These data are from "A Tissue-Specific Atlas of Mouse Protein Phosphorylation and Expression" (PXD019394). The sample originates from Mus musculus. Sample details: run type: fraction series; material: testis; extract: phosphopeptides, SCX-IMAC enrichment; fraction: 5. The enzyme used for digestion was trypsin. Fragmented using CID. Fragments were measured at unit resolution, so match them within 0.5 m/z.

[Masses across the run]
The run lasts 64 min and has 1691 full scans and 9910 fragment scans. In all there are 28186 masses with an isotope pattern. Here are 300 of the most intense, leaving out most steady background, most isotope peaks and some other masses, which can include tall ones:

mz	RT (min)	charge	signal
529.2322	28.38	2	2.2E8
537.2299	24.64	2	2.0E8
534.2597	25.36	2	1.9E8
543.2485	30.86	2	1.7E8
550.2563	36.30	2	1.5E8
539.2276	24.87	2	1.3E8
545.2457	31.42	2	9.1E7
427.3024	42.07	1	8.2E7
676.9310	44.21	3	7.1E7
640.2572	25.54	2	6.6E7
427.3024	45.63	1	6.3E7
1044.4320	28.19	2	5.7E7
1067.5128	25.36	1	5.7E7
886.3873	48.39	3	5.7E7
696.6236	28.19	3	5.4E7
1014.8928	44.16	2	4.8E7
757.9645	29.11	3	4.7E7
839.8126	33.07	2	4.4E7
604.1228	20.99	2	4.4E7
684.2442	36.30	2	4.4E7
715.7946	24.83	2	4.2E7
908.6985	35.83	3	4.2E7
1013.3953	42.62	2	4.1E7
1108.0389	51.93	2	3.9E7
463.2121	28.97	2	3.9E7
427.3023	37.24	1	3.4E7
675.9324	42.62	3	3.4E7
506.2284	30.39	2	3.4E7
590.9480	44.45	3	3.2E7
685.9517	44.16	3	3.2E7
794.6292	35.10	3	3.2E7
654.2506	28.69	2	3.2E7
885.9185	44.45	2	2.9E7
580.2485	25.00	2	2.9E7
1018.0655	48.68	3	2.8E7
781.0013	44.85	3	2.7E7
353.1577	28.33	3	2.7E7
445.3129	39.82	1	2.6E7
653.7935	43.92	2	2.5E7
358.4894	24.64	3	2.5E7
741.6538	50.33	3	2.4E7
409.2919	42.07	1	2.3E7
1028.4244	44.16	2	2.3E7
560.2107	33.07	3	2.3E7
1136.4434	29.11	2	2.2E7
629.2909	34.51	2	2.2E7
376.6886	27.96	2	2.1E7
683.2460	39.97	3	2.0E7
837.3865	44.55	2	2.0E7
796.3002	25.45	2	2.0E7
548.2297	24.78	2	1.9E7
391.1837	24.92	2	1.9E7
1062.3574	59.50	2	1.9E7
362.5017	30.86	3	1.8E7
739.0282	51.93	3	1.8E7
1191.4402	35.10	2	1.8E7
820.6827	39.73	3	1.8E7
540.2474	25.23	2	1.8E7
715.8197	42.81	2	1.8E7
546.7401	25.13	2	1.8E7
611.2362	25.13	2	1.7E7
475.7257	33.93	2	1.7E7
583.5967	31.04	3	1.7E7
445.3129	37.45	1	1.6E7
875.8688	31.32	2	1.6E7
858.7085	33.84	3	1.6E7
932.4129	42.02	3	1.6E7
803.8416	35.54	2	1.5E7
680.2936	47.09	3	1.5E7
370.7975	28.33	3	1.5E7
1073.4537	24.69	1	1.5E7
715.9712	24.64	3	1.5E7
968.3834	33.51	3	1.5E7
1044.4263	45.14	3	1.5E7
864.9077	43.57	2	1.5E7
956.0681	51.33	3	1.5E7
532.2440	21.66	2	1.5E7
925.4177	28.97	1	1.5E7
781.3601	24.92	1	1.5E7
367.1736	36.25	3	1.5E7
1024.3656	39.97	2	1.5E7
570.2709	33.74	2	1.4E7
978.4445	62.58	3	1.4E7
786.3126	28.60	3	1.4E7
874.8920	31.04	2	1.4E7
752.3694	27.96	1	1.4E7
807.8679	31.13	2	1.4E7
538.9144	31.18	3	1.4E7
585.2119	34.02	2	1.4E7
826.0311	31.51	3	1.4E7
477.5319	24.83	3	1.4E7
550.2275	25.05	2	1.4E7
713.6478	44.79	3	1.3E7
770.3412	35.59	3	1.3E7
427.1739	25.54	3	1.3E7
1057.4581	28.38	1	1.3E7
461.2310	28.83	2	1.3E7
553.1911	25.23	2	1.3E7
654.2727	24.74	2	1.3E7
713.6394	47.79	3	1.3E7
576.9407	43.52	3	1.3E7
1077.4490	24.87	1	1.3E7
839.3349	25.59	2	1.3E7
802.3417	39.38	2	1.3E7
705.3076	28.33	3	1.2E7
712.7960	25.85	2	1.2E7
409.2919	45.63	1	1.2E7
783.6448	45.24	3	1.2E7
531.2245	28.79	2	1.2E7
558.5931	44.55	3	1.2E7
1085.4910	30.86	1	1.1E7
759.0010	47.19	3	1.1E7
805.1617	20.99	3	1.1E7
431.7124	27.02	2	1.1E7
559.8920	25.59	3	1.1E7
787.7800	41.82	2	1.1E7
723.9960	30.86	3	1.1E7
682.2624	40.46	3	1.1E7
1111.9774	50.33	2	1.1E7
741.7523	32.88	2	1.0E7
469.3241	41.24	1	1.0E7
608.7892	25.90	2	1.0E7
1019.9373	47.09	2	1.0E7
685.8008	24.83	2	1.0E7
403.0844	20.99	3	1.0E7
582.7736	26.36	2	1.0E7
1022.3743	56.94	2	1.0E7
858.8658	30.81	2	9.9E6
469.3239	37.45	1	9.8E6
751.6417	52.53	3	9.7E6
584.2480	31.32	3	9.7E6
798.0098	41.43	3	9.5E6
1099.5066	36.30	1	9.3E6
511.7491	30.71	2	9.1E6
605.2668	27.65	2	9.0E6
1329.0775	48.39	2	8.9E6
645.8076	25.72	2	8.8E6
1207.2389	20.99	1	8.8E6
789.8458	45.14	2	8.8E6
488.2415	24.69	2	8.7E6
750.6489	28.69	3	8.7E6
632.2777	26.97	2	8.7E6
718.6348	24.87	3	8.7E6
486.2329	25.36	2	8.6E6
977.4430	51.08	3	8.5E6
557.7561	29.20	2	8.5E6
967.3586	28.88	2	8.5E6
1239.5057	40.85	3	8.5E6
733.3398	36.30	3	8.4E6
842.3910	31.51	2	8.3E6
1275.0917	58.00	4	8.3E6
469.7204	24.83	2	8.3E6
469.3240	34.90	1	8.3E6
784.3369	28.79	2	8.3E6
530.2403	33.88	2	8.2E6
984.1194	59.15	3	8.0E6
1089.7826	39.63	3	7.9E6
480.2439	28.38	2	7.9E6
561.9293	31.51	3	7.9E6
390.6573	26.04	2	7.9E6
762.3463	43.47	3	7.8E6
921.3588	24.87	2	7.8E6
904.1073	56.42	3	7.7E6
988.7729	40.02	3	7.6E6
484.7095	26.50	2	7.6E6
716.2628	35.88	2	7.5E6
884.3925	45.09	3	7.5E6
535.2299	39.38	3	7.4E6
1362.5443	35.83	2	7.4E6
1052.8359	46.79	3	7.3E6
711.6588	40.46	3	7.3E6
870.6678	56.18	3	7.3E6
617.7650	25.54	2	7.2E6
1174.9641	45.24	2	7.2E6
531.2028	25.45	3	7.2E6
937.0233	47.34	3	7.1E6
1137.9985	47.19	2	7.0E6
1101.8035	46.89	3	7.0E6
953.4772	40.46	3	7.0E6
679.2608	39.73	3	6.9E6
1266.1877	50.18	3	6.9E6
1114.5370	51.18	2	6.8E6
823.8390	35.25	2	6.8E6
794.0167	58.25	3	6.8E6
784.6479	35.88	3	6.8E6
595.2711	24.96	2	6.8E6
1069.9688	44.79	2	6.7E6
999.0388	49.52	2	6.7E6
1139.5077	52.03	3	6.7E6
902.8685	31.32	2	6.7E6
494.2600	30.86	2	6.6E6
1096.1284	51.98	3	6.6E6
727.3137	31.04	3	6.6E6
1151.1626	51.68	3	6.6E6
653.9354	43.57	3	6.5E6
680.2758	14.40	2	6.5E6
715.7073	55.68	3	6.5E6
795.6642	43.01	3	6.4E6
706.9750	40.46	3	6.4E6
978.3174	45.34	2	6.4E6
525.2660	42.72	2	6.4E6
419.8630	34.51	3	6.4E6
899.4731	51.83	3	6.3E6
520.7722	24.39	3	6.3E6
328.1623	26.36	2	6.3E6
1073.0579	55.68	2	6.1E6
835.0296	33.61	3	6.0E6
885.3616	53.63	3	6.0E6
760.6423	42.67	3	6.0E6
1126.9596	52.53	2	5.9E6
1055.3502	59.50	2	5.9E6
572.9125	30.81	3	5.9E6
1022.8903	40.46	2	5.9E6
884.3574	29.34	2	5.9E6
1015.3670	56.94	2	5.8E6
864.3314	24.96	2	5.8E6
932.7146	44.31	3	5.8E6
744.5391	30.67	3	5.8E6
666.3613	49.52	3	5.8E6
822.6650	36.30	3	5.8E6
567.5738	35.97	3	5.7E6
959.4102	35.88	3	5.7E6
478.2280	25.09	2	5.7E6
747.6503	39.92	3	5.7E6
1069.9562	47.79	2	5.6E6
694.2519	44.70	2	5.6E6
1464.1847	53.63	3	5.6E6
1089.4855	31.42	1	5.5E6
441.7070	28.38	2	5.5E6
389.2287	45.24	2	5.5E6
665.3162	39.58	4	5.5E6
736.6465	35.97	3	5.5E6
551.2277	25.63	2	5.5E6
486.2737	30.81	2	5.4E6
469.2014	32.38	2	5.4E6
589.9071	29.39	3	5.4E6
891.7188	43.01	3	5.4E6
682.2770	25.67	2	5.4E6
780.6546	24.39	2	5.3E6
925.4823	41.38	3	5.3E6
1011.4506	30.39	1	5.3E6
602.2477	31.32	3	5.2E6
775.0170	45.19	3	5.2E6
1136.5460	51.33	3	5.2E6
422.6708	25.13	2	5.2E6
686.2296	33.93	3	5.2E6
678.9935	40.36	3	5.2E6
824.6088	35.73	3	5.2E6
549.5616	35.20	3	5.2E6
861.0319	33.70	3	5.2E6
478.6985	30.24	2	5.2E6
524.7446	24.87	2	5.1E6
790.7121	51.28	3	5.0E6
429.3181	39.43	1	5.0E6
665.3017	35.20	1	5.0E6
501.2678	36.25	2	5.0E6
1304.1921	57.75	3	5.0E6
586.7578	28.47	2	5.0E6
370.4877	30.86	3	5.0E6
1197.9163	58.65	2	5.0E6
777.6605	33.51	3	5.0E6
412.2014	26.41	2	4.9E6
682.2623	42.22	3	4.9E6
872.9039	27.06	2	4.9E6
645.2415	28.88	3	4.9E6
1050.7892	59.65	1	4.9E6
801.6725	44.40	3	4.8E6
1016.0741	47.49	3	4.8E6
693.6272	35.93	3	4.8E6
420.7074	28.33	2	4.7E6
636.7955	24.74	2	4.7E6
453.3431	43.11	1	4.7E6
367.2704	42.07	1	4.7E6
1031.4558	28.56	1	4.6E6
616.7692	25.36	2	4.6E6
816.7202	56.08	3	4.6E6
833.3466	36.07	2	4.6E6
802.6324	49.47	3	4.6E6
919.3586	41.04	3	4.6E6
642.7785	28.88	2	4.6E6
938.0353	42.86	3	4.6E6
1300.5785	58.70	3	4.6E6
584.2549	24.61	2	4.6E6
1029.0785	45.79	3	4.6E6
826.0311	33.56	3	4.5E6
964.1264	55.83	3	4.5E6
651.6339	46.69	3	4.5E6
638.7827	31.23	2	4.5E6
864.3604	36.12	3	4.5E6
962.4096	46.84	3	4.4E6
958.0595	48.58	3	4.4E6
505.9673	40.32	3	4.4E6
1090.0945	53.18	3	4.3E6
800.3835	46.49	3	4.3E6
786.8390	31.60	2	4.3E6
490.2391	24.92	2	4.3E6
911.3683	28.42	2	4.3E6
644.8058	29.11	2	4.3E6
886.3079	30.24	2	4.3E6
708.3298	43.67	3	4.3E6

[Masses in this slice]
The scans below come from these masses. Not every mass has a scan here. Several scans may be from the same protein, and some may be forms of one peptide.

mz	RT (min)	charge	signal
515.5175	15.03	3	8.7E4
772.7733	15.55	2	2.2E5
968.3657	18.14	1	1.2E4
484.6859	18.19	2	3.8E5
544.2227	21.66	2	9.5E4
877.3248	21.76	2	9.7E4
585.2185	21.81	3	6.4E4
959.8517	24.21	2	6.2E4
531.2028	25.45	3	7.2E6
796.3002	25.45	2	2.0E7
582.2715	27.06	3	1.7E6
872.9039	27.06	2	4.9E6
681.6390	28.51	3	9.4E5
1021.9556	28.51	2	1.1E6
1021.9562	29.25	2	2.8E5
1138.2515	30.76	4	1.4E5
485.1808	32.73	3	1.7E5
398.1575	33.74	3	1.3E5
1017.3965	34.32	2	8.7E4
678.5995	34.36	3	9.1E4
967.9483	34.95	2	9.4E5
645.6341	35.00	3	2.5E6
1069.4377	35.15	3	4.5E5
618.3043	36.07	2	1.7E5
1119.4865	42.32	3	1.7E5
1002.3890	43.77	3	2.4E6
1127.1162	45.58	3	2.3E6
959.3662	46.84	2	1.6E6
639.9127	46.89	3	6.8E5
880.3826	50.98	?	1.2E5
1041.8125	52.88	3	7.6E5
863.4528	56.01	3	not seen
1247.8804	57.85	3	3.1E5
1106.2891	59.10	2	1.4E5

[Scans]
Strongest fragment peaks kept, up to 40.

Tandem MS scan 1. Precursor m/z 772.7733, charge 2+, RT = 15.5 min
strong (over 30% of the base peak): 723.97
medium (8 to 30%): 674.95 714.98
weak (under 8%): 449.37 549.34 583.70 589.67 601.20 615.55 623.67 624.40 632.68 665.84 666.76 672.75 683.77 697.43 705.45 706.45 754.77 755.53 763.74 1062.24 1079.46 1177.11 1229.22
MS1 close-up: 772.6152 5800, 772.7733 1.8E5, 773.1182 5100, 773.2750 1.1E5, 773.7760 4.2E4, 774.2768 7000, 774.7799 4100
Matched peaks:
- 672.75: y11(2+)
- 1079.46: y10-H3PO4
- 623.67: y11-H3PO4(2+)
- 601.20: b6-H3PO4
- 723.97: p-H3PO4(2+)
What it could be: {"SLS[Phospho]DSES[Phospho]DDSKSK": 0.35, "SLS[Phospho]DSESDDSKS[Phospho]K": 0.10, "S[Phospho]LSDSES[Phospho]DDSKSK": 0.10, "SLS[Phospho]DSESDDS[Phospho]KSK": 0.10}

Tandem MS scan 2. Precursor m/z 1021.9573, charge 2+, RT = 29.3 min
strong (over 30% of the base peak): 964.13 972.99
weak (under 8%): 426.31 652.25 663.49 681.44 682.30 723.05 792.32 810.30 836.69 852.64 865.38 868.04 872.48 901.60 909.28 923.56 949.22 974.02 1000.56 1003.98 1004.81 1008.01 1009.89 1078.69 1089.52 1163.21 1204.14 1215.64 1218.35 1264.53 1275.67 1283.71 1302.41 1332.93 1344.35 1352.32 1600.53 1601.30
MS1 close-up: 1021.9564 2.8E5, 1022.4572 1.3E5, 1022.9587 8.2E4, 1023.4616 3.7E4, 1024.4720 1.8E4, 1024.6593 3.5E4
Matched peaks:
- 426.31: y4
- 681.44: y7 +PSA
- 1215.64: y13
- 723.05: y16(2+) +AAS
- 865.38: y21(2+)
- 663.49: y7-H2O
- 1275.67: y15-H3PO4
- 652.25: b11-H2O
- 810.30: b13-H2O
- 1264.53: b19-H3PO4
- 972.99: p-H3PO4(2+)
What it could be: {"AGGGAGGGGGAASGPAAGT[Phospho]PSAPGPR": 0.70, "AGGGAGGGGGAAS[Phospho]GPAAGTPSAPGPR": 0.20}

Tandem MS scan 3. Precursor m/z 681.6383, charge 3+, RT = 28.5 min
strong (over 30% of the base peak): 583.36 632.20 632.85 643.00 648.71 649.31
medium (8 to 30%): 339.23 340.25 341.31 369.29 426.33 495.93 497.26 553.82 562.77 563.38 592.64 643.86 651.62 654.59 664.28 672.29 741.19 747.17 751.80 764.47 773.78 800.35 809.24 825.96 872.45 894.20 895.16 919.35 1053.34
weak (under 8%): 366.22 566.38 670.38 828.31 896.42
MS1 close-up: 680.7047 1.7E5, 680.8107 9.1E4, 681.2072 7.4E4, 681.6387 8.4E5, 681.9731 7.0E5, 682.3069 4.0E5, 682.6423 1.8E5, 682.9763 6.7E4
Matched peaks:
- 426.33: y4
- 497.26: y5 +A
- 341.31: y7(2+) +PS
- 919.35: y9 +GT[Phospho]
- 495.93: y10(2+) +A
- 651.62: y14(2+)
- 751.80: y17(2+) +GAA
- 670.38: b11
- 741.19: b12 +A
- 828.31: b13 +S
- 1053.34: b16 +GPA
- 562.77: b17(2+) +A
- 773.78: b21(2+)
- 566.38: y6-H2O
- 664.28: y7-NH3
- 764.47: y8-H3PO4
- 553.82: b17-H2O(2+)
- 632.85: b19-H3PO4(2+)
- 809.24: b22(2+) or b23-H3PO4(2+)
- 648.71: p-H3PO4(3+)
What it could be: {"AGGGAGGGGGAASGPAAGT[Phospho]PSAPGPR": 0.85}

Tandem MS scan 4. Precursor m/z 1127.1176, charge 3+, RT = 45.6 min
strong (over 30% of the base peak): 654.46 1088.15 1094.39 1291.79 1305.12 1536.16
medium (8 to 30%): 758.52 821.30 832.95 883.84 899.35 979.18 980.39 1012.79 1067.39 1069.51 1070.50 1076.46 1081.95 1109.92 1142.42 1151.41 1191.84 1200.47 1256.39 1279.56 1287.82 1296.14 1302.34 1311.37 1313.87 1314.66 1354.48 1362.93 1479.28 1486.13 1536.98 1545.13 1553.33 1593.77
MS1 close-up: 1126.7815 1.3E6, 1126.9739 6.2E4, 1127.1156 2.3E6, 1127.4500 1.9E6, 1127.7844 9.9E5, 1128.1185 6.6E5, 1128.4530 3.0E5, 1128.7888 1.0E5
Matched peaks:
- 654.46: y6
- 821.30: y7 +S[Phospho]
- 1142.42: y10 +YGT
- 1067.39: y19(2+)
- 1311.37: y23(2+)
- 1200.47: b20(2+)
- 1279.56: b22(2+) +GT
- 1302.34: y23-H2O(2+)
- 1151.41: b20-H3PO4(2+)
- 1545.13: b27-H2O(2+)
- 1593.77: b28-H2O(2+)
- 1362.93: b24-H3PO4(2+) or b23(2+)
- 1094.39: p-H3PO4(3+)
What it could be: {"KS[Phospho]MESDPEDFSDETNTETLYGTS[Phospho]PPSTPR with an M+1 precursor": 0.30, "KSMES[Phospho]DPEDFSDETNTETLYGTS[Phospho]PPSTPR with an M+1 precursor": 0.25, "KSMESDPEDFS[Phospho]DETNTETLYGTS[Phospho]PPSTPR with an M+1 precursor": 0.15, "KSMESDPEDFSDETNT[Phospho]ETLYGTS[Phospho]PPSTPR with an M+1 precursor": 0.05}

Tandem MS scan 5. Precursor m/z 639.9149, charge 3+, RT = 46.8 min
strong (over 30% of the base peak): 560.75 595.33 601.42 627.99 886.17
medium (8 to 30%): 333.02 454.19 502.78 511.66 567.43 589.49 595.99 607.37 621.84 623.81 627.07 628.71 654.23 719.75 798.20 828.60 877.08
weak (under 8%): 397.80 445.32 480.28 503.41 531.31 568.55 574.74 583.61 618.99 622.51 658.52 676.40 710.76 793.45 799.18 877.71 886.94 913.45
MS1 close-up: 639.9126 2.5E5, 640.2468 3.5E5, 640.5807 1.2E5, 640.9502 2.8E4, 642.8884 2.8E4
Matched peaks:
- 333.02: y2 +WK
- 480.28: y3 +F
- 567.43: y4 +S
- 654.23: y5 +S
- 798.20: y7 +GS
- 913.45: y8 +D
- 560.75: b9(2+)
- 589.49: b10(2+) +G
- 676.40: b12(2+) +SS
- 719.75: b13(2+) +S
- 793.45: b14(2+) +F
- 886.17: b15(2+) +W
- 397.80: b7-H3PO4(2+)
- 454.19: b8-H3PO4(2+)
- 511.66: b9-H3PO4(2+)
- 583.61: b11-H3PO4(2+)
- 623.81: b11-H2O(2+)
- 627.07: b12-H3PO4(2+)
- 710.76: b13-H2O(2+)
- 607.37: p-H3PO4(3+)
- 799.18: y7 isotope
What it could be: {"RGC[Carbamidomethyl]S[Phospho]PS[Phospho]SLDGSSSFWK": 0.45, "RGC[Carbamidomethyl]S[Phospho]PSS[Phospho]LDGSSSFWK": 0.45, "RGC[Carbamidomethyl]SPS[Phospho]S[Phospho]LDGSSSFWK": 0.10}

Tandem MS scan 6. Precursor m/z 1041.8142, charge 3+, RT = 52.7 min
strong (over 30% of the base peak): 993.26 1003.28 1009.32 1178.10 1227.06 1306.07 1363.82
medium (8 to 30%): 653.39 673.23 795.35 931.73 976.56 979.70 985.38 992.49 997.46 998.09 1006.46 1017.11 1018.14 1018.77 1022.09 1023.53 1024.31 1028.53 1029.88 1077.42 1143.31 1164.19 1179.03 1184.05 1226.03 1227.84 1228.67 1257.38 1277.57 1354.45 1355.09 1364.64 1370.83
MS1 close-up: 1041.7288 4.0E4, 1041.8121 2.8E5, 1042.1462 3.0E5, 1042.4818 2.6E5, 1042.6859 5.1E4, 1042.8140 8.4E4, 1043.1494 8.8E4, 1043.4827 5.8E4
Matched peaks:
- 795.35: y6
- 992.49: y17(2+)
- 1143.31: y20(2+) +LST
- 1227.06: y22(2+) +PA
- 1277.57: y23(2+) +T
- 1306.07: y24(2+) +G
- 1363.82: y25(2+) +D
- 985.38: y27(3+) +NL
- 993.26: b28(3+)
- 653.39: b7-H2O
- 1178.10: y22-H3PO4(2+) or y21(2+)
- 1257.38: y24-H3PO4(2+) or y10-NH3
- 1009.32: p-H3PO4(3+)
What it could be: {"GLNLDGTPALSTLGGFS[Phospho]PAS[Phospho]KPSS[Phospho]PREVK": 0.25, "GLNLDGTPALSTLGGFS[Phospho]PASKPS[Phospho]S[Phospho]PREVK": 0.10, "GLNLDGTPALS[Phospho]TLGGFS[Phospho]PASKPSS[Phospho]PREVK": 0.05, "GLNLDGT[Phospho]PALSTLGGFS[Phospho]PASKPSS[Phospho]PREVK": 0.05}

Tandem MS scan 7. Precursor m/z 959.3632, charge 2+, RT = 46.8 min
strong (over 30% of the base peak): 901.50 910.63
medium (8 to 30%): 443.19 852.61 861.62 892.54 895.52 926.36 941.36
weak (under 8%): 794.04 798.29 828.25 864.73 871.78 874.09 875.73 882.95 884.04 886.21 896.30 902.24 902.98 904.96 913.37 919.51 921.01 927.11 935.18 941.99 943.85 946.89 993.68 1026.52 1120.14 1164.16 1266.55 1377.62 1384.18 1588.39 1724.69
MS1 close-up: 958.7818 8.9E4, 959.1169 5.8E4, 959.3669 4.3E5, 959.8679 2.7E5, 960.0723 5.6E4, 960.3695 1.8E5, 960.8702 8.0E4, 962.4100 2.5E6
Matched peaks:
- 798.29: y7
- 913.37: y8 +D
- 1026.52: y9 +L
- 1377.62: y12 +PSS[Phospho]
- 852.61: y14(2+) +C[Carbamidomethyl]S[Phospho]
- 892.54: b7
- 1120.14: b9 +LD
- 895.52: y8-H2O
- 443.19: b4-H3PO4
- 794.04: b7-H3PO4
- 874.09: b7-H2O
- 910.63: p-H3PO4(2+)
What it could be: {"RGC[Carbamidomethyl]S[Phospho]PSS[Phospho]LDGSSSFWK": 0.50, "RGC[Carbamidomethyl]S[Phospho]PS[Phospho]SLDGSSSFWK": 0.40}

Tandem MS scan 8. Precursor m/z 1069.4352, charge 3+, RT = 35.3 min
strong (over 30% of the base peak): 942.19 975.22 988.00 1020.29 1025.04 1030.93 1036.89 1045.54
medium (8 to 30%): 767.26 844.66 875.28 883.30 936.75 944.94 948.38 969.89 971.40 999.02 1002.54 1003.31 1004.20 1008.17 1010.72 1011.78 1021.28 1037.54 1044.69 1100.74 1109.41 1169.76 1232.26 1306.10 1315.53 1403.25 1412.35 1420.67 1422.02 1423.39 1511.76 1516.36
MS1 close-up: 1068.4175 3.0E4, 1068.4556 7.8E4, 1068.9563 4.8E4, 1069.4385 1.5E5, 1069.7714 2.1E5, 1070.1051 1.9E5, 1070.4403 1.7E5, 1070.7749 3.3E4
Matched peaks:
- 988.00: y18(2+)
- 1315.53: y25(2+)
- 1511.76: y28(2+) +T[Phospho]PD
- 1008.17: y28(3+)
- 1232.26: b12
- 971.40: y9-NH3
- 1020.29: b11-H3PO4
- 1010.72: b20-H3PO4(2+)
- 875.28: y16(2+) or a8
- 1109.41: b22-H3PO4(2+) or y21(2+)
- 1036.89: p-H3PO4(3+)
- 1021.28: b11-H3PO4 isotope
What it could be: {"ALT[Phospho]PDSAS[Phospho]SGANPESQEDAETPAKEDSDVK": 0.15, "ALT[Phospho]PDSASS[Phospho]GANPESQEDAETPAKEDSDVK": 0.15, "ALT[Phospho]PDS[Phospho]ASSGANPESQEDAETPAKEDSDVK": 0.10, "ALTPDS[Phospho]ASS[Phospho]GANPESQEDAETPAKEDSDVK": 0.10}

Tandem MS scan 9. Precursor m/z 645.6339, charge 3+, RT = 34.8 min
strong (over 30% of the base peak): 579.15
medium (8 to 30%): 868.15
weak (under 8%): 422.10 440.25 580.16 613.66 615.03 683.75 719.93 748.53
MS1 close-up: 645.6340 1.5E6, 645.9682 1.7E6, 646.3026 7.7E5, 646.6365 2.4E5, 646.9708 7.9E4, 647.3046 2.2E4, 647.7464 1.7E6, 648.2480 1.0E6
Matched peaks:
- 615.03: y11(2+)
- 719.93: y13(2+) +PL
- 748.53: y14(2+) +G
- 868.15: y17(2+) +PAA
- 579.15: y17(3+)
- 440.25: b5
What it could be: {"TVPAAGPLPGRSS[Phospho]PAGS[Phospho]PR": 0.60, "TVPAAGPLPGRS[Phospho]SPAGS[Phospho]PR": 0.15, "TVPAAGPLPGRS[Phospho]S[Phospho]PAGSPR": 0.10}

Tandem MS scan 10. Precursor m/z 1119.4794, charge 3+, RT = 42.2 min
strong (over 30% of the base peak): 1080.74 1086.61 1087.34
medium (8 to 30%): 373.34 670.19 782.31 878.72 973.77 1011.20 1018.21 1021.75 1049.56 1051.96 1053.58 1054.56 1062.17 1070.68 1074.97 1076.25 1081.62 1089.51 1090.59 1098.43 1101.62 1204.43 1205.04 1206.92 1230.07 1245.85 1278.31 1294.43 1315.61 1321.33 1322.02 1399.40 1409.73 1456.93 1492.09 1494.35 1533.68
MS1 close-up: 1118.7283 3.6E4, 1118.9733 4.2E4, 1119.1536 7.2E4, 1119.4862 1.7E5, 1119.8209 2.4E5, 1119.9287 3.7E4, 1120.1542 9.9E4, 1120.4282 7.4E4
Matched peaks:
- 1321.33: y11
- 973.77: y17(2+)
- 1101.62: y20(2+) +PSA
- 1230.07: y22(2+) +EK
- 1322.02: y24(2+) +SP
- 1409.73: b13
- 1018.21: b19(2+)
- 1456.93: b26(2+)
- 1049.56: y9-H3PO4
- 1204.43: b23-H3PO4(2+)
- 1294.43: b24-H3PO4(2+)
- 1533.68: b28-H2O(2+)
- 373.34: y3 or b3
- 670.19: y6 or b12(2+)
- 1492.09: y27(2+) or b27(2+)
- 1086.61: p-H3PO4(3+)
What it could be: {"VSWENPSPEKPSAPESAQLSSS[Phospho]ET[Phospho]PEATPR with an M+1 precursor": 0.30, "VSWENPSPEKPSAPESAQLSS[Phospho]SET[Phospho]PEATPR with an M+1 precursor": 0.15, "VSWENPSPEKPSAPESAQLS[Phospho]SSET[Phospho]PEATPR with an M+1 precursor": 0.15}

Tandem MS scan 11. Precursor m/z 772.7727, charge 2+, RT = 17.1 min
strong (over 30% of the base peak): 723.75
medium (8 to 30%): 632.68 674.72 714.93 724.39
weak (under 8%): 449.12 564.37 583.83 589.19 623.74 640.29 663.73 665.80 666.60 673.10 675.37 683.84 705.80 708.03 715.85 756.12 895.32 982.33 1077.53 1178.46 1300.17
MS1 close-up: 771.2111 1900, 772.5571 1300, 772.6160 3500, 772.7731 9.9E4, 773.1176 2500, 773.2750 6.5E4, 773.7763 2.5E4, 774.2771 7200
Matched peaks:
- 632.68: y11(2+)
- 583.83: y11-H3PO4(2+)
- 623.74: y11-H2O(2+)
- 723.75: p-H3PO4(2+)
What it could be: {"S[Phospho]LS[Phospho]DSESDDSKSK": 0.50, "S[Phospho]LSDS[Phospho]ESDDSKSK": 0.30, "S[Phospho]LSDSES[Phospho]DDSKSK": 0.05, "SLS[Phospho]DS[Phospho]ESDDSKSK": 0.05}

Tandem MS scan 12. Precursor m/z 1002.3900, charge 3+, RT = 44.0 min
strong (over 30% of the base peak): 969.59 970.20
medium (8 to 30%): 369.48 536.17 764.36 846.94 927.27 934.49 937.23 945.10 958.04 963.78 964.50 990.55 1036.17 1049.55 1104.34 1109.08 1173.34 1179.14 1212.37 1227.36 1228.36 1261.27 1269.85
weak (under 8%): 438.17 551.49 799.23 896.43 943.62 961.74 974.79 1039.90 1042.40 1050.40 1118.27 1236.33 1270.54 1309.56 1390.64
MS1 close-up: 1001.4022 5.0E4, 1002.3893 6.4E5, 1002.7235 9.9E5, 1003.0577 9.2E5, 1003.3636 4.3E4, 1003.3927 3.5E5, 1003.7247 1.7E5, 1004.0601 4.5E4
Matched peaks:
- 369.48: y3 +PPR
- 536.17: y4 +S[Phospho]
- 764.36: y6 +DL
- 927.27: y7 +Y
- 1042.40: y8 +D
- 1227.36: y10 +GQ
- 1390.64: y11 +Y
- 846.94: y15(2+)
- 1036.17: y18(2+) +DS[Phospho]P
- 934.49: b8
- 1049.55: b9 +D
- 1039.90: b19(2+)
- 1179.14: b21(2+) +YD
- 438.17: y4-H3PO4
- 551.49: y5-H3PO4
- 1109.08: y20-H3PO4(2+)
- 1173.34: y21-H3PO4(2+)
- 1118.27: b10-H3PO4
- 799.23: b15-H2O(2+)
- 1269.85: b23-H3PO4(2+)
- 970.20: p-H3PO4(3+)
- 1050.40: b9 isotope
- 1228.36: y10 isotope
What it could be: {"WSDSSKQDDS[Phospho]PSGASYGQDYDLS[Phospho]PPR": 0.75, "WSDSSKQDDSPS[Phospho]GASYGQDYDLS[Phospho]PPR": 0.10, "WSDSSKQDDSPSGAS[Phospho]YGQDYDLS[Phospho]PPR": 0.05}

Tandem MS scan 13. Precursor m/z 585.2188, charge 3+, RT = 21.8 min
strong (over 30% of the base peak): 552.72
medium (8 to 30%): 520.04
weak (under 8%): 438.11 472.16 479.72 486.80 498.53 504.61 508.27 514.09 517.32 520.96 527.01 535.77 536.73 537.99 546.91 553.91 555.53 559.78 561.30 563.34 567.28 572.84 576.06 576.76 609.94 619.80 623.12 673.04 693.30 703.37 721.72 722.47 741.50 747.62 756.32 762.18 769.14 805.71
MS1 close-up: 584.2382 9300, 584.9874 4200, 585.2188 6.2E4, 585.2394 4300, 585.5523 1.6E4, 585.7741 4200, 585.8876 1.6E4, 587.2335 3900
Matched peaks:
- 546.91: y4
- 693.30: y13(2+)
- 721.72: y14(2+) +G
- 535.77: b5
- 520.04: b12-H3PO4(2+)
- 536.73: b5 isotope
What it could be: {"SGS[Phospho]GS[Phospho]GGASAKEAQEDR": 0.60, "S[Phospho]GSGS[Phospho]GGASAKEAQEDR": 0.25, "SGS[Phospho]GSGGAS[Phospho]AKEAQEDR": 0.10}

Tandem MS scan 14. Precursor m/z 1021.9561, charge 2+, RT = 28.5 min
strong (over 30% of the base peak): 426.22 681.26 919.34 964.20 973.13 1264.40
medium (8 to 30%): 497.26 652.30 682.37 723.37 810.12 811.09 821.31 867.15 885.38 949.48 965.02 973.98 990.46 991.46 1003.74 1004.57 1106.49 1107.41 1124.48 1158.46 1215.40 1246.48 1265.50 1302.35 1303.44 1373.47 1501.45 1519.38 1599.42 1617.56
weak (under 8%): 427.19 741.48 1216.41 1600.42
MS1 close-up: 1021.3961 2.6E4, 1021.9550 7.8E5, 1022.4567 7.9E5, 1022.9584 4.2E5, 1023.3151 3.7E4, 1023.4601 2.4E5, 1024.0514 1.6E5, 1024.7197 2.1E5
Same neutral mass as scan 3, in a different charge state and at about the same time. Shared peaks include that scan's b12, y4, y5 and y9.
Matched peaks:
- 426.22: y4
- 497.26: y5 +A
- 681.26: y7 +PS
- 919.34: y9 +GT[Phospho]
- 990.46: y10 +A
- 1158.46: y12 +PA
- 1215.40: y13 +G
- 1302.35: y14 +S
- 1373.47: y15 +A
- 1501.45: y17 +GA
- 741.48: b12
- 885.38: b14 +SG
- 1124.48: b17 +PAA
- 1617.56: b22
- 821.31: y9-H3PO4
- 867.15: b14-H2O
- 964.20: b15-H2O
- 1106.49: b17-H2O
- 1264.40: b19-H3PO4
- 973.13: p-H3PO4(2+)
- 427.19: y4 isotope
- 682.37: y7 isotope
- 965.02: b15-H2O isotope
- 991.46: y10 isotope
- 1107.41: b17-H2O isotope
- 1216.41: y13 isotope
- 1265.50: b19-H3PO4 isotope
- 1303.44: y14 isotope
What it could be: {"AGGGAGGGGGAASGPAAGT[Phospho]PSAPGPR": 0.85}

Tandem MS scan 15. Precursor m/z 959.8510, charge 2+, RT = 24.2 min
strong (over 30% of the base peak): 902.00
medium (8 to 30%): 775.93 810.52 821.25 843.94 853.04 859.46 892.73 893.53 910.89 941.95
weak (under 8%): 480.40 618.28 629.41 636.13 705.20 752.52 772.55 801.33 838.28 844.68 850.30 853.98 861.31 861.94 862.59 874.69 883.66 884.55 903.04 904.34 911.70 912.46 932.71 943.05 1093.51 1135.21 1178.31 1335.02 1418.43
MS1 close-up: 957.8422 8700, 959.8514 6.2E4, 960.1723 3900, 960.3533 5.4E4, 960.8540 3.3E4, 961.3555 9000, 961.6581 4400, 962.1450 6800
Matched peaks:
- 480.40: y4
- 821.25: y7 +SSS[Phospho]
- 1178.31: y11
- 775.93: y14(2+) +DQE
- 859.46: y15(2+) +S[Phospho]
- 636.13: y6-H3PO4
- 1418.43: y13-NH3
- 810.52: y15-H3PO4(2+)
- 910.89: p-H3PO4(2+)
What it could be: {"NSS[Phospho]DQEGNSVSSS[Phospho]PAHR": 0.70, "NSS[Phospho]DQEGNSVSS[Phospho]SPAHR": 0.10, "NSS[Phospho]DQEGNSVS[Phospho]SSPAHR": 0.10}

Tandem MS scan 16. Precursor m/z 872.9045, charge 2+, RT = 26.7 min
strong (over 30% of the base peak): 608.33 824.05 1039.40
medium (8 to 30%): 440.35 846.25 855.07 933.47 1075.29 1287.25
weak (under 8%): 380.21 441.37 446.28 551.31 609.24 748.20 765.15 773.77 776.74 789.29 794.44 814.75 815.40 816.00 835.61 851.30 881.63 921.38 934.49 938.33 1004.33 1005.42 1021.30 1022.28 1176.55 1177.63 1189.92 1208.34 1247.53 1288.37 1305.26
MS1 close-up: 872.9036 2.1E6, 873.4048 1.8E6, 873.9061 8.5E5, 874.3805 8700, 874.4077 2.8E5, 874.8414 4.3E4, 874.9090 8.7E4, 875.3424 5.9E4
Matched peaks:
- 440.35: y4
- 608.33: y6 +PA
- 789.29: y7 +T[Phospho]
- 846.25: y8 +G
- 933.47: y9 +S
- 1004.33: y10 +A
- 1075.29: y11 +A
- 1176.55: y12 +T
- 1247.53: y13 +A
- 748.20: y8-H3PO4
- 551.31: b6-H2O
- 794.44: b9-H2O
- 938.33: b11-H2O
- 1039.40: b12-H3PO4
- 824.05: p-H3PO4(2+)
- 441.37: y4 isotope
- 609.24: y6 isotope
- 934.49: y9 isotope
- 1005.42: y10 isotope
- 1177.63: y12 isotope
What it could be: {"TPGNQATAASGT[Phospho]PAPPAR": 0.95}

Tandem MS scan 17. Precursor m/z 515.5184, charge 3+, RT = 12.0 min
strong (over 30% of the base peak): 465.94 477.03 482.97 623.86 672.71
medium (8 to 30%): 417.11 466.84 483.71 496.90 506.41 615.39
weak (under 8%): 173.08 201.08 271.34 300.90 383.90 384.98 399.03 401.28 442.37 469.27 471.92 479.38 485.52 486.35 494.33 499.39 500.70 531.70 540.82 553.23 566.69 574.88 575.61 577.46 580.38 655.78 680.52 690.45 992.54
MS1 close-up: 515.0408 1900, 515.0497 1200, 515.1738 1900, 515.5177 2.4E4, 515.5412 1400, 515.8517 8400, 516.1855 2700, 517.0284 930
Matched peaks:
- 531.70: y9(2+)
- 672.71: y11(2+) +S[Phospho]D
- 201.08: b2 +SL
- 623.86: y11-H3PO4(2+)
- 680.52: y12-H3PO4(2+)
- 482.97: p-H3PO4(3+)
What it could be: {"SLS[Phospho]DSESDDSKS[Phospho]K": 0.20, "SLS[Phospho]DS[Phospho]ESDDSKSK": 0.15, "SLS[Phospho]DSESDDS[Phospho]KSK": 0.10, "SLS[Phospho]DSES[Phospho]DDSKSK": 0.10}

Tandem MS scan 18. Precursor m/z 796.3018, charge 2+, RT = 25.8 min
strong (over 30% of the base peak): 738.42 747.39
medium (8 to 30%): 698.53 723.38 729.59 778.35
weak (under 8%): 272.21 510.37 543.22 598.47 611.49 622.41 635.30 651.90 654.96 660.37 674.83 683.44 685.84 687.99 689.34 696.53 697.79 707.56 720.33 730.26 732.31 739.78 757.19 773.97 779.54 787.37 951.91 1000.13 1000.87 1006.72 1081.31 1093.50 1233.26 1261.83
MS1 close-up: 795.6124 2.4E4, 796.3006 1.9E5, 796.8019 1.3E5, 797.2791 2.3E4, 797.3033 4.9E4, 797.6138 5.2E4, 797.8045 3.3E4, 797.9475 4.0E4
Matched peaks:
- 272.21: y2 +PR
- 732.31: y13(2+)
- 723.38: y7-H3PO4
- 654.96: y12-H3PO4(2+)
- 683.44: y13-H3PO4(2+)
- 510.37: b7-H3PO4
- 747.39: p-H3PO4(2+)
- 787.37: p-H2O(2+)
What it could be: {"AGGSPAS[Phospho]YHGSTS[Phospho]PR": 0.25, "AGGS[Phospho]PASYHGSTS[Phospho]PR": 0.20, "AGGSPAS[Phospho]YHGS[Phospho]TSPR": 0.10, "AGGS[Phospho]PASYHGS[Phospho]TSPR": 0.10}

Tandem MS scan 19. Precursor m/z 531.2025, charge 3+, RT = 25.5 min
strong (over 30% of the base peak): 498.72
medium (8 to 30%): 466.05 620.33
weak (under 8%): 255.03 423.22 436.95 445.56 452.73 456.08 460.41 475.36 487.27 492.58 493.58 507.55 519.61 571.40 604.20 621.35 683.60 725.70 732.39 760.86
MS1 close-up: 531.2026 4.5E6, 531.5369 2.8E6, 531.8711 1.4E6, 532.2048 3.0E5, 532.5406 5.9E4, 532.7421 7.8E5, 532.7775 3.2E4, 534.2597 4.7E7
Matched peaks:
- 460.41: y4
- 452.73: y8(2+)
- 620.33: y11(2+) +PAS[Phospho]
- 487.27: y9-H3PO4(2+)
- 571.40: y11-H3PO4(2+)
- 683.60: y13-H3PO4(2+)
- 456.08: y13-H3PO4(3+)
- 423.22: b6-H3PO4
- 445.56: b9-H3PO4(2+)
- 498.72: p-H3PO4(3+)
What it could be: {"AGGS[Phospho]PAS[Phospho]YHGSTSPR": 0.80, "AGGS[Phospho]PASYHGSTS[Phospho]PR": 0.05}

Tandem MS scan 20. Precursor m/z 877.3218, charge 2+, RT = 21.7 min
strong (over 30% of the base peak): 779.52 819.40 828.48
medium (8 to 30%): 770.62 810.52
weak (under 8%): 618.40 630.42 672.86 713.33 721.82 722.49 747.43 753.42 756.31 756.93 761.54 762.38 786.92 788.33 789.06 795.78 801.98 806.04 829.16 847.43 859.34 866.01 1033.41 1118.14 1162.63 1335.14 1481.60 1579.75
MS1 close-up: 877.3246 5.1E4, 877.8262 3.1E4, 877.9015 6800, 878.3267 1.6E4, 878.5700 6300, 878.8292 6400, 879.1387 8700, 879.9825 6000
Matched peaks:
- 618.40: y5
- 747.43: y6 +E
- 1033.41: y9 +SAK
- 672.86: y14-H3PO4(2+)
- 756.31: y15-H3PO4(2+)
- 1481.60: b16-H3PO4
- 828.48: p-H3PO4(2+)
What it could be: {"SGS[Phospho]GS[Phospho]GGASAKEAQEDR": 0.45, "SGS[Phospho]GSGGAS[Phospho]AKEAQEDR": 0.25, "S[Phospho]GSGS[Phospho]GGASAKEAQEDR": 0.10, "S[Phospho]GSGSGGAS[Phospho]AKEAQEDR": 0.05}

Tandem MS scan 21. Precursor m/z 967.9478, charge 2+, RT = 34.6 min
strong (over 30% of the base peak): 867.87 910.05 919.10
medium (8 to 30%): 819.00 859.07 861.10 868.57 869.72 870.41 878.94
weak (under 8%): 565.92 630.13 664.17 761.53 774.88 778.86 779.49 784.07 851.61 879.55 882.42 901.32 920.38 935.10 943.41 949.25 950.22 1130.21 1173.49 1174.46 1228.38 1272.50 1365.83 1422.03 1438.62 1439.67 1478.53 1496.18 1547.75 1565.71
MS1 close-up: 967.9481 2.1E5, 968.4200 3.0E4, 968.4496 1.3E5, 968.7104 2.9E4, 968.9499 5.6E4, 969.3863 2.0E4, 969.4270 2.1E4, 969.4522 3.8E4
Matched peaks:
- 664.17: y6
- 1228.38: y11
- 1438.62: y13 +PL
- 867.87: y17(2+)
- 861.10: b10
- 1439.67: b15
- 901.32: y8-NH3
- 819.00: y17-H3PO4(2+)
- 859.07: y17-H2O(2+)
- 868.57: y18-H3PO4(2+)
- 1173.49: b13-H3PO4
- 1565.71: b17-H3PO4
- 919.10: p-H3PO4(2+)
- 1174.46: b13-H3PO4 isotope
What it could be: {"TVPAAGPLPGRSS[Phospho]PAGS[Phospho]PR": 0.80, "TVPAAGPLPGRS[Phospho]SPAGS[Phospho]PR": 0.15}

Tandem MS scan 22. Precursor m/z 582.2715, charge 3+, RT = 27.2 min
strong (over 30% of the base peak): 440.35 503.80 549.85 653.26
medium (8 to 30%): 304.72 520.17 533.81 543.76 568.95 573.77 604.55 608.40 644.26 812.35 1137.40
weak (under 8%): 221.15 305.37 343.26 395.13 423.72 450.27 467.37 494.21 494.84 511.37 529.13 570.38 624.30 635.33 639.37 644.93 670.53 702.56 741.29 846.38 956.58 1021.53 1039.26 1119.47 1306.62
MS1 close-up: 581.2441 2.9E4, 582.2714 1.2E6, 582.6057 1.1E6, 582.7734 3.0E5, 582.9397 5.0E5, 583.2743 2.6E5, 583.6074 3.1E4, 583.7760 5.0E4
Same neutral mass as scan 16, in a different charge state. Shared peaks include scan 16's y4, y6 and y8.
Matched peaks:
- 343.26: y3 +PAR
- 440.35: y4 +P
- 511.37: y5 +A
- 608.40: y6 +P
- 304.72: y6(2+)
- 395.13: y7(2+) +T[Phospho]
- 846.38: y8 +G
- 423.72: y8(2+)
- 467.37: y9(2+) +S
- 624.30: y13(2+)
- 670.53: b7
- 741.29: b8 +A
- 812.35: b9 +A
- 450.27: b10(2+) +S
- 956.58: b11 +G
- 1137.40: b12 +T[Phospho]
- 639.37: y14-H3PO4(2+)
- 1119.47: b12-H2O
- 520.17: b12-H3PO4(2+)
- 568.95: b13-H3PO4(2+)
- 604.55: b14-H3PO4(2+)
- 644.26: b14-H2O(2+)
- 549.85: p-H3PO4(3+)
What it could be: {"TPGNQATAASGT[Phospho]PAPPAR": 0.98}

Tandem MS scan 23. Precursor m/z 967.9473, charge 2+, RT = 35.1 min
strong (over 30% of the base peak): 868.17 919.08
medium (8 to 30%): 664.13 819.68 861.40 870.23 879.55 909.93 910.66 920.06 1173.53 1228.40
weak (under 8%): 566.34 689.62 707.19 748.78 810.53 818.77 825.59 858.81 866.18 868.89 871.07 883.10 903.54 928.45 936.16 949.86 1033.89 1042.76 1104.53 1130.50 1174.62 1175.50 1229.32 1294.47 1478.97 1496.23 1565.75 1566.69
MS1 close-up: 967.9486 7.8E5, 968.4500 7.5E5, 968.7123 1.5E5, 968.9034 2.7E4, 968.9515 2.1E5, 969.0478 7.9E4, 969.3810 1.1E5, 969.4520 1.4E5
Matched peaks:
- 664.13: y6
- 1228.40: y11
- 819.68: y16(2+)
- 707.19: b8
- 861.40: b10 +PG
- 1104.53: b12 +RS
- 1130.50: y11-H3PO4
- 858.81: y17-H2O(2+)
- 1173.53: b13-H3PO4
- 1565.75: b17-H3PO4
- 868.17: y17(2+) or y18-H3PO4(2+)
- 919.08: p-H3PO4(2+)
- 1174.62: b13-H3PO4 isotope
- 1229.32: y11 isotope
What it could be: {"TVPAAGPLPGRSS[Phospho]PAGS[Phospho]PR": 0.95, "TVPAAGPLPGRS[Phospho]SPAGS[Phospho]PR": 0.05}

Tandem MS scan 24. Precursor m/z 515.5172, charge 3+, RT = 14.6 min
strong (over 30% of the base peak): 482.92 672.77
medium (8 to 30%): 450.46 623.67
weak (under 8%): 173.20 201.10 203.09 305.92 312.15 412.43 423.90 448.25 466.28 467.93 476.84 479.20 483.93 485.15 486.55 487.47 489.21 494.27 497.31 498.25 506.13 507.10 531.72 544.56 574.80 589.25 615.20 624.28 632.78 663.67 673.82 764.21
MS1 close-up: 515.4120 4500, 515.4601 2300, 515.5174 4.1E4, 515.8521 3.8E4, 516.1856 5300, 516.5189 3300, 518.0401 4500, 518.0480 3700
Matched peaks:
- 531.72: y9(2+)
- 672.77: y11(2+) +S[Phospho]D
- 201.10: b2 +SL
- 623.67: y11-H3PO4(2+)
- 663.67: y11-H2O(2+)
- 482.92: p-H3PO4(3+)
What it could be: {"SLS[Phospho]DSESDDSKS[Phospho]K": 0.30, "SLS[Phospho]DSESDDS[Phospho]KSK": 0.20, "SLS[Phospho]DS[Phospho]ESDDSKSK": 0.20, "SLS[Phospho]DSES[Phospho]DDSKSK": 0.10}

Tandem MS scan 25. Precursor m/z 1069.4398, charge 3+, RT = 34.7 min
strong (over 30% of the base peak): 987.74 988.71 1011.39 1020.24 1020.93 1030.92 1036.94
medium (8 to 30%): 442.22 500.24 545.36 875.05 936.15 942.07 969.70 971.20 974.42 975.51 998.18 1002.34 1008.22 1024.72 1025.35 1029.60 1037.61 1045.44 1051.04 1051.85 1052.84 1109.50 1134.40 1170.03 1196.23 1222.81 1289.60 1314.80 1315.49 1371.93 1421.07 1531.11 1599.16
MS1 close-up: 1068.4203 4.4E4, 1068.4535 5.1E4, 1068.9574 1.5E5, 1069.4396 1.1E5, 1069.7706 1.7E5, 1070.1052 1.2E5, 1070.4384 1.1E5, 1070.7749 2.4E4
Matched peaks:
- 1289.60: y12
- 875.05: y16(2+)
- 987.74: y18(2+) +PE
- 1045.44: y19(2+) +N
- 1315.49: y25(2+)
- 1421.07: y27(2+) +PD
- 1008.22: y28(3+) +T[Phospho]
- 1222.81: y24-H3PO4(2+)
- 1020.24: b11-H3PO4
- 1134.40: b12-H3PO4
- 545.36: y10(2+) or y5-H2O
- 1036.94: p-H3PO4(3+)
What it could be: {"ALT[Phospho]PDSAS[Phospho]SGANPESQEDAETPAKEDSDVK": 0.30, "ALT[Phospho]PDSASS[Phospho]GANPESQEDAETPAKEDSDVK": 0.30, "ALT[Phospho]PDS[Phospho]ASSGANPESQEDAETPAKEDSDVK": 0.25}

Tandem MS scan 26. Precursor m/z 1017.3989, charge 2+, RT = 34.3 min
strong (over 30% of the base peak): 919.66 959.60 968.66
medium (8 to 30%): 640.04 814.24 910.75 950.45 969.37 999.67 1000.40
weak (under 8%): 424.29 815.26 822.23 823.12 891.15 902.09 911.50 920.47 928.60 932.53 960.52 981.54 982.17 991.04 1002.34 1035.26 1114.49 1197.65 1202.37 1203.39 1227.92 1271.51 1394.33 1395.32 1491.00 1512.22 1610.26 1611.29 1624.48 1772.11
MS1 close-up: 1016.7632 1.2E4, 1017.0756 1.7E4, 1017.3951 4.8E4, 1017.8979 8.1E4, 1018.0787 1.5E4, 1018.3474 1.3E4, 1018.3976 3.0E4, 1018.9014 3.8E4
Matched peaks:
- 424.29: y4
- 814.24: y8
- 1000.40: y10 +SV
- 1114.49: y11 +N
- 640.04: b5
- 822.23: b7-H3PO4
- 902.09: b7-H2O
- 1202.37: b10-H2O
- 968.66: p-H3PO4(2+)
- 815.26: y8 isotope
- 823.12: b7-H3PO4 isotope
What it could be: {"RSS[Phospho]NDS[Phospho]LNSVTSSDGYGK": 0.40, "RS[Phospho]SNDS[Phospho]LNSVTSSDGYGK": 0.40, "RS[Phospho]S[Phospho]NDSLNSVTSSDGYGK": 0.05}

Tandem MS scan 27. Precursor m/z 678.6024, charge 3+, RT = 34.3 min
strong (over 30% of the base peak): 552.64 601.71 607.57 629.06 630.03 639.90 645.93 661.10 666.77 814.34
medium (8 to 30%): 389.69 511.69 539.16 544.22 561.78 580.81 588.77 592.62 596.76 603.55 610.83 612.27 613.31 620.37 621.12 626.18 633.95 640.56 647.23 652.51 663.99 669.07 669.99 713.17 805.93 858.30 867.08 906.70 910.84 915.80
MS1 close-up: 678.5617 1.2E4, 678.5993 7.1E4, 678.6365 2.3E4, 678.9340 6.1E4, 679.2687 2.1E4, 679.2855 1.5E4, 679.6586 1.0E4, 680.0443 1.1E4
Matched peaks:
- 539.16: y5
- 626.18: y6 +S
- 713.17: y7 +S
- 814.34: y8 +T
- 639.90: b5
- 610.83: b10(2+)
- 661.10: b11(2+) +T
- 805.93: b14(2+) +SSD
- 915.80: b16(2+) +GY
- 629.06: b6-H3PO4
- 601.71: b10-H2O(2+)
- 867.08: b16-H3PO4(2+)
- 645.93: p-H3PO4(3+)
- 630.03: b6-H3PO4 isotope
What it could be: {"RSS[Phospho]NDSLNS[Phospho]VTSSDGYGK": 0.25, "RS[Phospho]SNDSLNS[Phospho]VTSSDGYGK": 0.25, "RSSNDS[Phospho]LNS[Phospho]VTSSDGYGK": 0.20, "RSS[Phospho]NDS[Phospho]LNSVTSSDGYGK": 0.05}

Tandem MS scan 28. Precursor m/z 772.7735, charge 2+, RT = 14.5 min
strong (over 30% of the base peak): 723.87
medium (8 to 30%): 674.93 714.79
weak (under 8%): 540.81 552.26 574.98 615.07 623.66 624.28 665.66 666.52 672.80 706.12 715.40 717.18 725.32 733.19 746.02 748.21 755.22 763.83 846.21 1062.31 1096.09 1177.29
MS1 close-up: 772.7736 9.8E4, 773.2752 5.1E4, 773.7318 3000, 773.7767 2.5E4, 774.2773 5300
Matched peaks:
- 1062.31: y9
- 672.80: y11(2+) +S[Phospho]D
- 748.21: y7-H3PO4
- 623.66: y11-H3PO4(2+)
- 723.87: p-H3PO4(2+)
What it could be: {"SLS[Phospho]DSES[Phospho]DDSKSK": 0.40, "SLS[Phospho]DSESDDS[Phospho]KSK": 0.20, "SLS[Phospho]DSESDDSKS[Phospho]K": 0.15, "SLS[Phospho]DS[Phospho]ESDDSKSK": 0.10}

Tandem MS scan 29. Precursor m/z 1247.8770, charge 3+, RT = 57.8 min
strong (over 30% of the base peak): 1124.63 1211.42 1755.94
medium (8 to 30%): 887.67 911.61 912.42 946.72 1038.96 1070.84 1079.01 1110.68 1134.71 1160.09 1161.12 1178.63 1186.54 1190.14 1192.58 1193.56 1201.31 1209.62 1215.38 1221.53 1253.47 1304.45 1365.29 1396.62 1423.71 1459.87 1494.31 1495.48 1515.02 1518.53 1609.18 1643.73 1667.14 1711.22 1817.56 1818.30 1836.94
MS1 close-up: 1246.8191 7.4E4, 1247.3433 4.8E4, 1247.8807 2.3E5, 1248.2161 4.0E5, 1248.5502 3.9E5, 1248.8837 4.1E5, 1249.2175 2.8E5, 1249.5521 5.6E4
Matched peaks:
- 911.61: y9
- 1110.68: y11 +AQ
- 1211.42: y12 +T
- 1124.63: y21(2+)
- 1160.09: y22(2+) +A
- 1643.73: y31(2+)
- 1221.53: b11
- 1423.71: b13 +TT
- 1192.58: b22(2+)
- 1459.87: b27(2+)
- 1755.94: b33(2+)
- 1396.62: b14-H3PO4
- 1711.22: b32-H2O(2+)
- 1193.56: y12-H2O or a11
- 1304.45: y25(2+) or b12-H2O
- 1215.38: p-H3PO4(3+)
What it could be: {"STST[Phospho]PNVHMVSTTAPMDSSLMQFTAQSFSTDAAGR": 0.35, "STS[Phospho]TPNVHMVSTTAPMDSSLMQFTAQSFSTDAAGR": 0.20, "S[Phospho]TSTPNVHMVSTTAPMDSSLMQFTAQSFSTDAAGR": 0.15, "ST[Phospho]STPNVHMVSTTAPMDSSLMQFTAQSFSTDAAGR": 0.10}

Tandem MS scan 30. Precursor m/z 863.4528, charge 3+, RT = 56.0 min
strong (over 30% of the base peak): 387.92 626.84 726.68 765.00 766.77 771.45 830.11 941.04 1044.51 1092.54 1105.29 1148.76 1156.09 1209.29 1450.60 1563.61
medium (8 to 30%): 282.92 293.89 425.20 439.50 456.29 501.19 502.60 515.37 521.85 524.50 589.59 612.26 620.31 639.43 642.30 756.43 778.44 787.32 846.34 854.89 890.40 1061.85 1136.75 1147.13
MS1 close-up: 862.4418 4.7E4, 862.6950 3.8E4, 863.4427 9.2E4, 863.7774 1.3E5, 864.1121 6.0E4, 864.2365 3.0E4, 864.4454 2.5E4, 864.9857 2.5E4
Matched peaks: none made
What it could be: no peptide assigned

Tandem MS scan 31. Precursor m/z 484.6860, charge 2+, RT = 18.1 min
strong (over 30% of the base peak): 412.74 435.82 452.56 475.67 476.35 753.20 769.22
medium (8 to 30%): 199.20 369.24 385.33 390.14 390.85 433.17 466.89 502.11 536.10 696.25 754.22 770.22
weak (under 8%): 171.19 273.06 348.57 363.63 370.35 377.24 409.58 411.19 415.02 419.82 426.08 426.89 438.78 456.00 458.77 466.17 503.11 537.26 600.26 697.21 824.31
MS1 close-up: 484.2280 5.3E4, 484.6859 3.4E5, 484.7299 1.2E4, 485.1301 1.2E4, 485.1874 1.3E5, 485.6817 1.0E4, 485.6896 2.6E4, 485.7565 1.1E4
Matched peaks:
- 369.24: y3 +PPR
- 536.10: y4 +S[Phospho]
- 753.20: y6 +GC[Carbamidomethyl]
- 377.24: y6(2+)
- 824.31: y7 +A
- 412.74: y7(2+)
- 273.06: b4
- 433.17: b5 +C[Carbamidomethyl]
- 600.26: b6 +S[Phospho]
- 697.21: b7 +P
- 363.63: y7-H3PO4(2+)
- 502.11: b6-H3PO4
- 696.25: y5 or b8-H3PO4
- 435.82: p-H3PO4(2+)
- 475.67: p-H2O(2+)
- 370.35: y3 isotope
- 503.11: b6-H3PO4 isotope
- 537.26: y4 isotope
- 754.22: y6 isotope
What it could be: {"GSAGC[Carbamidomethyl]S[Phospho]PPR": 0.99}

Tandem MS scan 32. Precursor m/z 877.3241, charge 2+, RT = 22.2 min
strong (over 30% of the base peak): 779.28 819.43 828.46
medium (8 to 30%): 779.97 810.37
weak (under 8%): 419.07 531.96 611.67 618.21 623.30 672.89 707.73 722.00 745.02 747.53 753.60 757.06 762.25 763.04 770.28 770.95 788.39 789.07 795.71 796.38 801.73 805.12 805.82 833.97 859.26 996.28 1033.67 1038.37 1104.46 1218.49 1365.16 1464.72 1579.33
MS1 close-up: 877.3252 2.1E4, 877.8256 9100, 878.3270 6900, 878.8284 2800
Matched peaks:
- 747.53: y6
- 1033.67: y9 +SAK
- 1218.49: y12 +GGA
- 722.00: y14(2+) +GS[Phospho]
- 672.89: y14-H3PO4(2+)
- 796.38: y15-H2O(2+)
- 623.30: b8-H3PO4
- 1038.37: b12-H3PO4
- 828.46: p-H3PO4(2+)
What it could be: {"SGS[Phospho]GS[Phospho]GGASAKEAQEDR": 0.70, "S[Phospho]GSGS[Phospho]GGASAKEAQEDR": 0.25}

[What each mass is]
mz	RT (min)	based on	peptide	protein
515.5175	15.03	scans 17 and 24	SLS[Phospho]DSESDDSKS[Phospho]K (site uncertain)	Cbx3
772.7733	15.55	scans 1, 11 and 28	S[Phospho]LS[Phospho]DSESDDSKSK (site uncertain)	Cbx3
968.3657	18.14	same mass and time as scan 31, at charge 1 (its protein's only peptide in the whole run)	GSAGC[Carbamidomethyl]S[Phospho]PPR	Polr1d (rests on one peptide)
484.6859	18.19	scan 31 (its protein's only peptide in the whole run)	GSAGC[Carbamidomethyl]S[Phospho]PPR	Polr1d (rests on one peptide)
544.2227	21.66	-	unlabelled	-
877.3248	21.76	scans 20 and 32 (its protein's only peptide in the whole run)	SGS[Phospho]GS[Phospho]GGASAKEAQEDR (site uncertain)	Wnk1 (rests on one peptide)
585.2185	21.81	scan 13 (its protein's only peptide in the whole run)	SGS[Phospho]GS[Phospho]GGASAKEAQEDR (site uncertain)	Wnk1 (rests on one peptide)
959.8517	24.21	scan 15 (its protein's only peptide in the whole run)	NSS[Phospho]DQEGNSVSSS[Phospho]PAHR (site uncertain)	Mga (rests on one peptide)
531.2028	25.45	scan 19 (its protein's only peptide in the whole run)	AGGS[Phospho]PAS[Phospho]YHGSTSPR (site uncertain)	Epn2 (rests on one peptide)
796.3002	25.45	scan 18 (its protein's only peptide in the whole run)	AGGSPAS[Phospho]YHGSTS[Phospho]PR (only a guess)	Epn2, if the peptide is right (rests on one peptide)
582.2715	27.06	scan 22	TPGNQATAASGT[Phospho]PAPPAR	Ybx2
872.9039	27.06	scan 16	TPGNQATAASGT[Phospho]PAPPAR	Ybx2
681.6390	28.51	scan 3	AGGGAGGGGGAASGPAAGT[Phospho]PSAPGPR	a variant or close relative of Ybx2
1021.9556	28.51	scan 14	AGGGAGGGGGAASGPAAGT[Phospho]PSAPGPR	a variant or close relative of Ybx2
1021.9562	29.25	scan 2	AGGGAGGGGGAASGPAAGT[Phospho]PSAPGPR (site uncertain)	a variant or close relative of Ybx2
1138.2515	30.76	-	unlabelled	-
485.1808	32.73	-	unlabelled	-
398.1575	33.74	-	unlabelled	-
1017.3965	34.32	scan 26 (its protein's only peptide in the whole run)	RSS[Phospho]NDS[Phospho]LNSVTSSDGYGK (site uncertain)	Apc (rests on one peptide)
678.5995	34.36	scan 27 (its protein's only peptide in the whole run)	RSS[Phospho]NDSLNS[Phospho]VTSSDGYGK (only a guess)	Apc, if the peptide is right (rests on one peptide)
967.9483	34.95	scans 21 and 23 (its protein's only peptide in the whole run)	TVPAAGPLPGRSS[Phospho]PAGS[Phospho]PR (site uncertain)	Pak6 (rests on one peptide)
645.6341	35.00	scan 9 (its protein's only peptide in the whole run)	TVPAAGPLPGRSS[Phospho]PAGS[Phospho]PR (site uncertain)	Pak6 (rests on one peptide)
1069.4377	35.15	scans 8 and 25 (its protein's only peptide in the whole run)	ALT[Phospho]PDSAS[Phospho]SGANPESQEDAETPAKEDSDVK (site uncertain)	Plekho2 (rests on one peptide)
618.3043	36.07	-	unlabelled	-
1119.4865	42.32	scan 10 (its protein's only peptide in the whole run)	VSWENPSPEKPSAPESAQLSSS[Phospho]ET[Phospho]PEATPR with an M+1 precursor (only a guess)	Plekho2, if the peptide is right (rests on one peptide)
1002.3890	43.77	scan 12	WSDSSKQDDS[Phospho]PSGASYGQDYDLS[Phospho]PPR (site uncertain)	Cdk12
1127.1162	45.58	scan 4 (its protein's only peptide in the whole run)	KS[Phospho]MESDPEDFSDETNTETLYGTS[Phospho]PPSTPR with an M+1 precursor (only a guess)	Map3k4, if the peptide is right (rests on one peptide)
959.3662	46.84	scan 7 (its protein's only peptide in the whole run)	RGC[Carbamidomethyl]S[Phospho]PSS[Phospho]LDGSSSFWK (site uncertain)	Tasor2 (rests on one peptide)
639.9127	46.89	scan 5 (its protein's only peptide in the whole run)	RGC[Carbamidomethyl]S[Phospho]PS[Phospho]SLDGSSSFWK (site uncertain)	Tasor2 (rests on one peptide)
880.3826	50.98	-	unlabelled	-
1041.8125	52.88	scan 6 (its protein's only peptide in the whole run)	GLNLDGTPALSTLGGFS[Phospho]PAS[Phospho]KPSS[Phospho]PREVK (only a guess)	Ccnl1, if the peptide is right (rests on one peptide)
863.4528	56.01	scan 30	unlabelled	-
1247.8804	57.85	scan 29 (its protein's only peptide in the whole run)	STST[Phospho]PNVHMVSTTAPMDSSLMQFTAQSFSTDAAGR (site uncertain)	Araf (rests on one peptide)
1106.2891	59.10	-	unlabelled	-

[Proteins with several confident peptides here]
- Scans 2, 3, 14, 16 and 22: 2 peptides of Y-box-binding protein 2 (Ybx2, Q9Z2C8) or of its close relatives.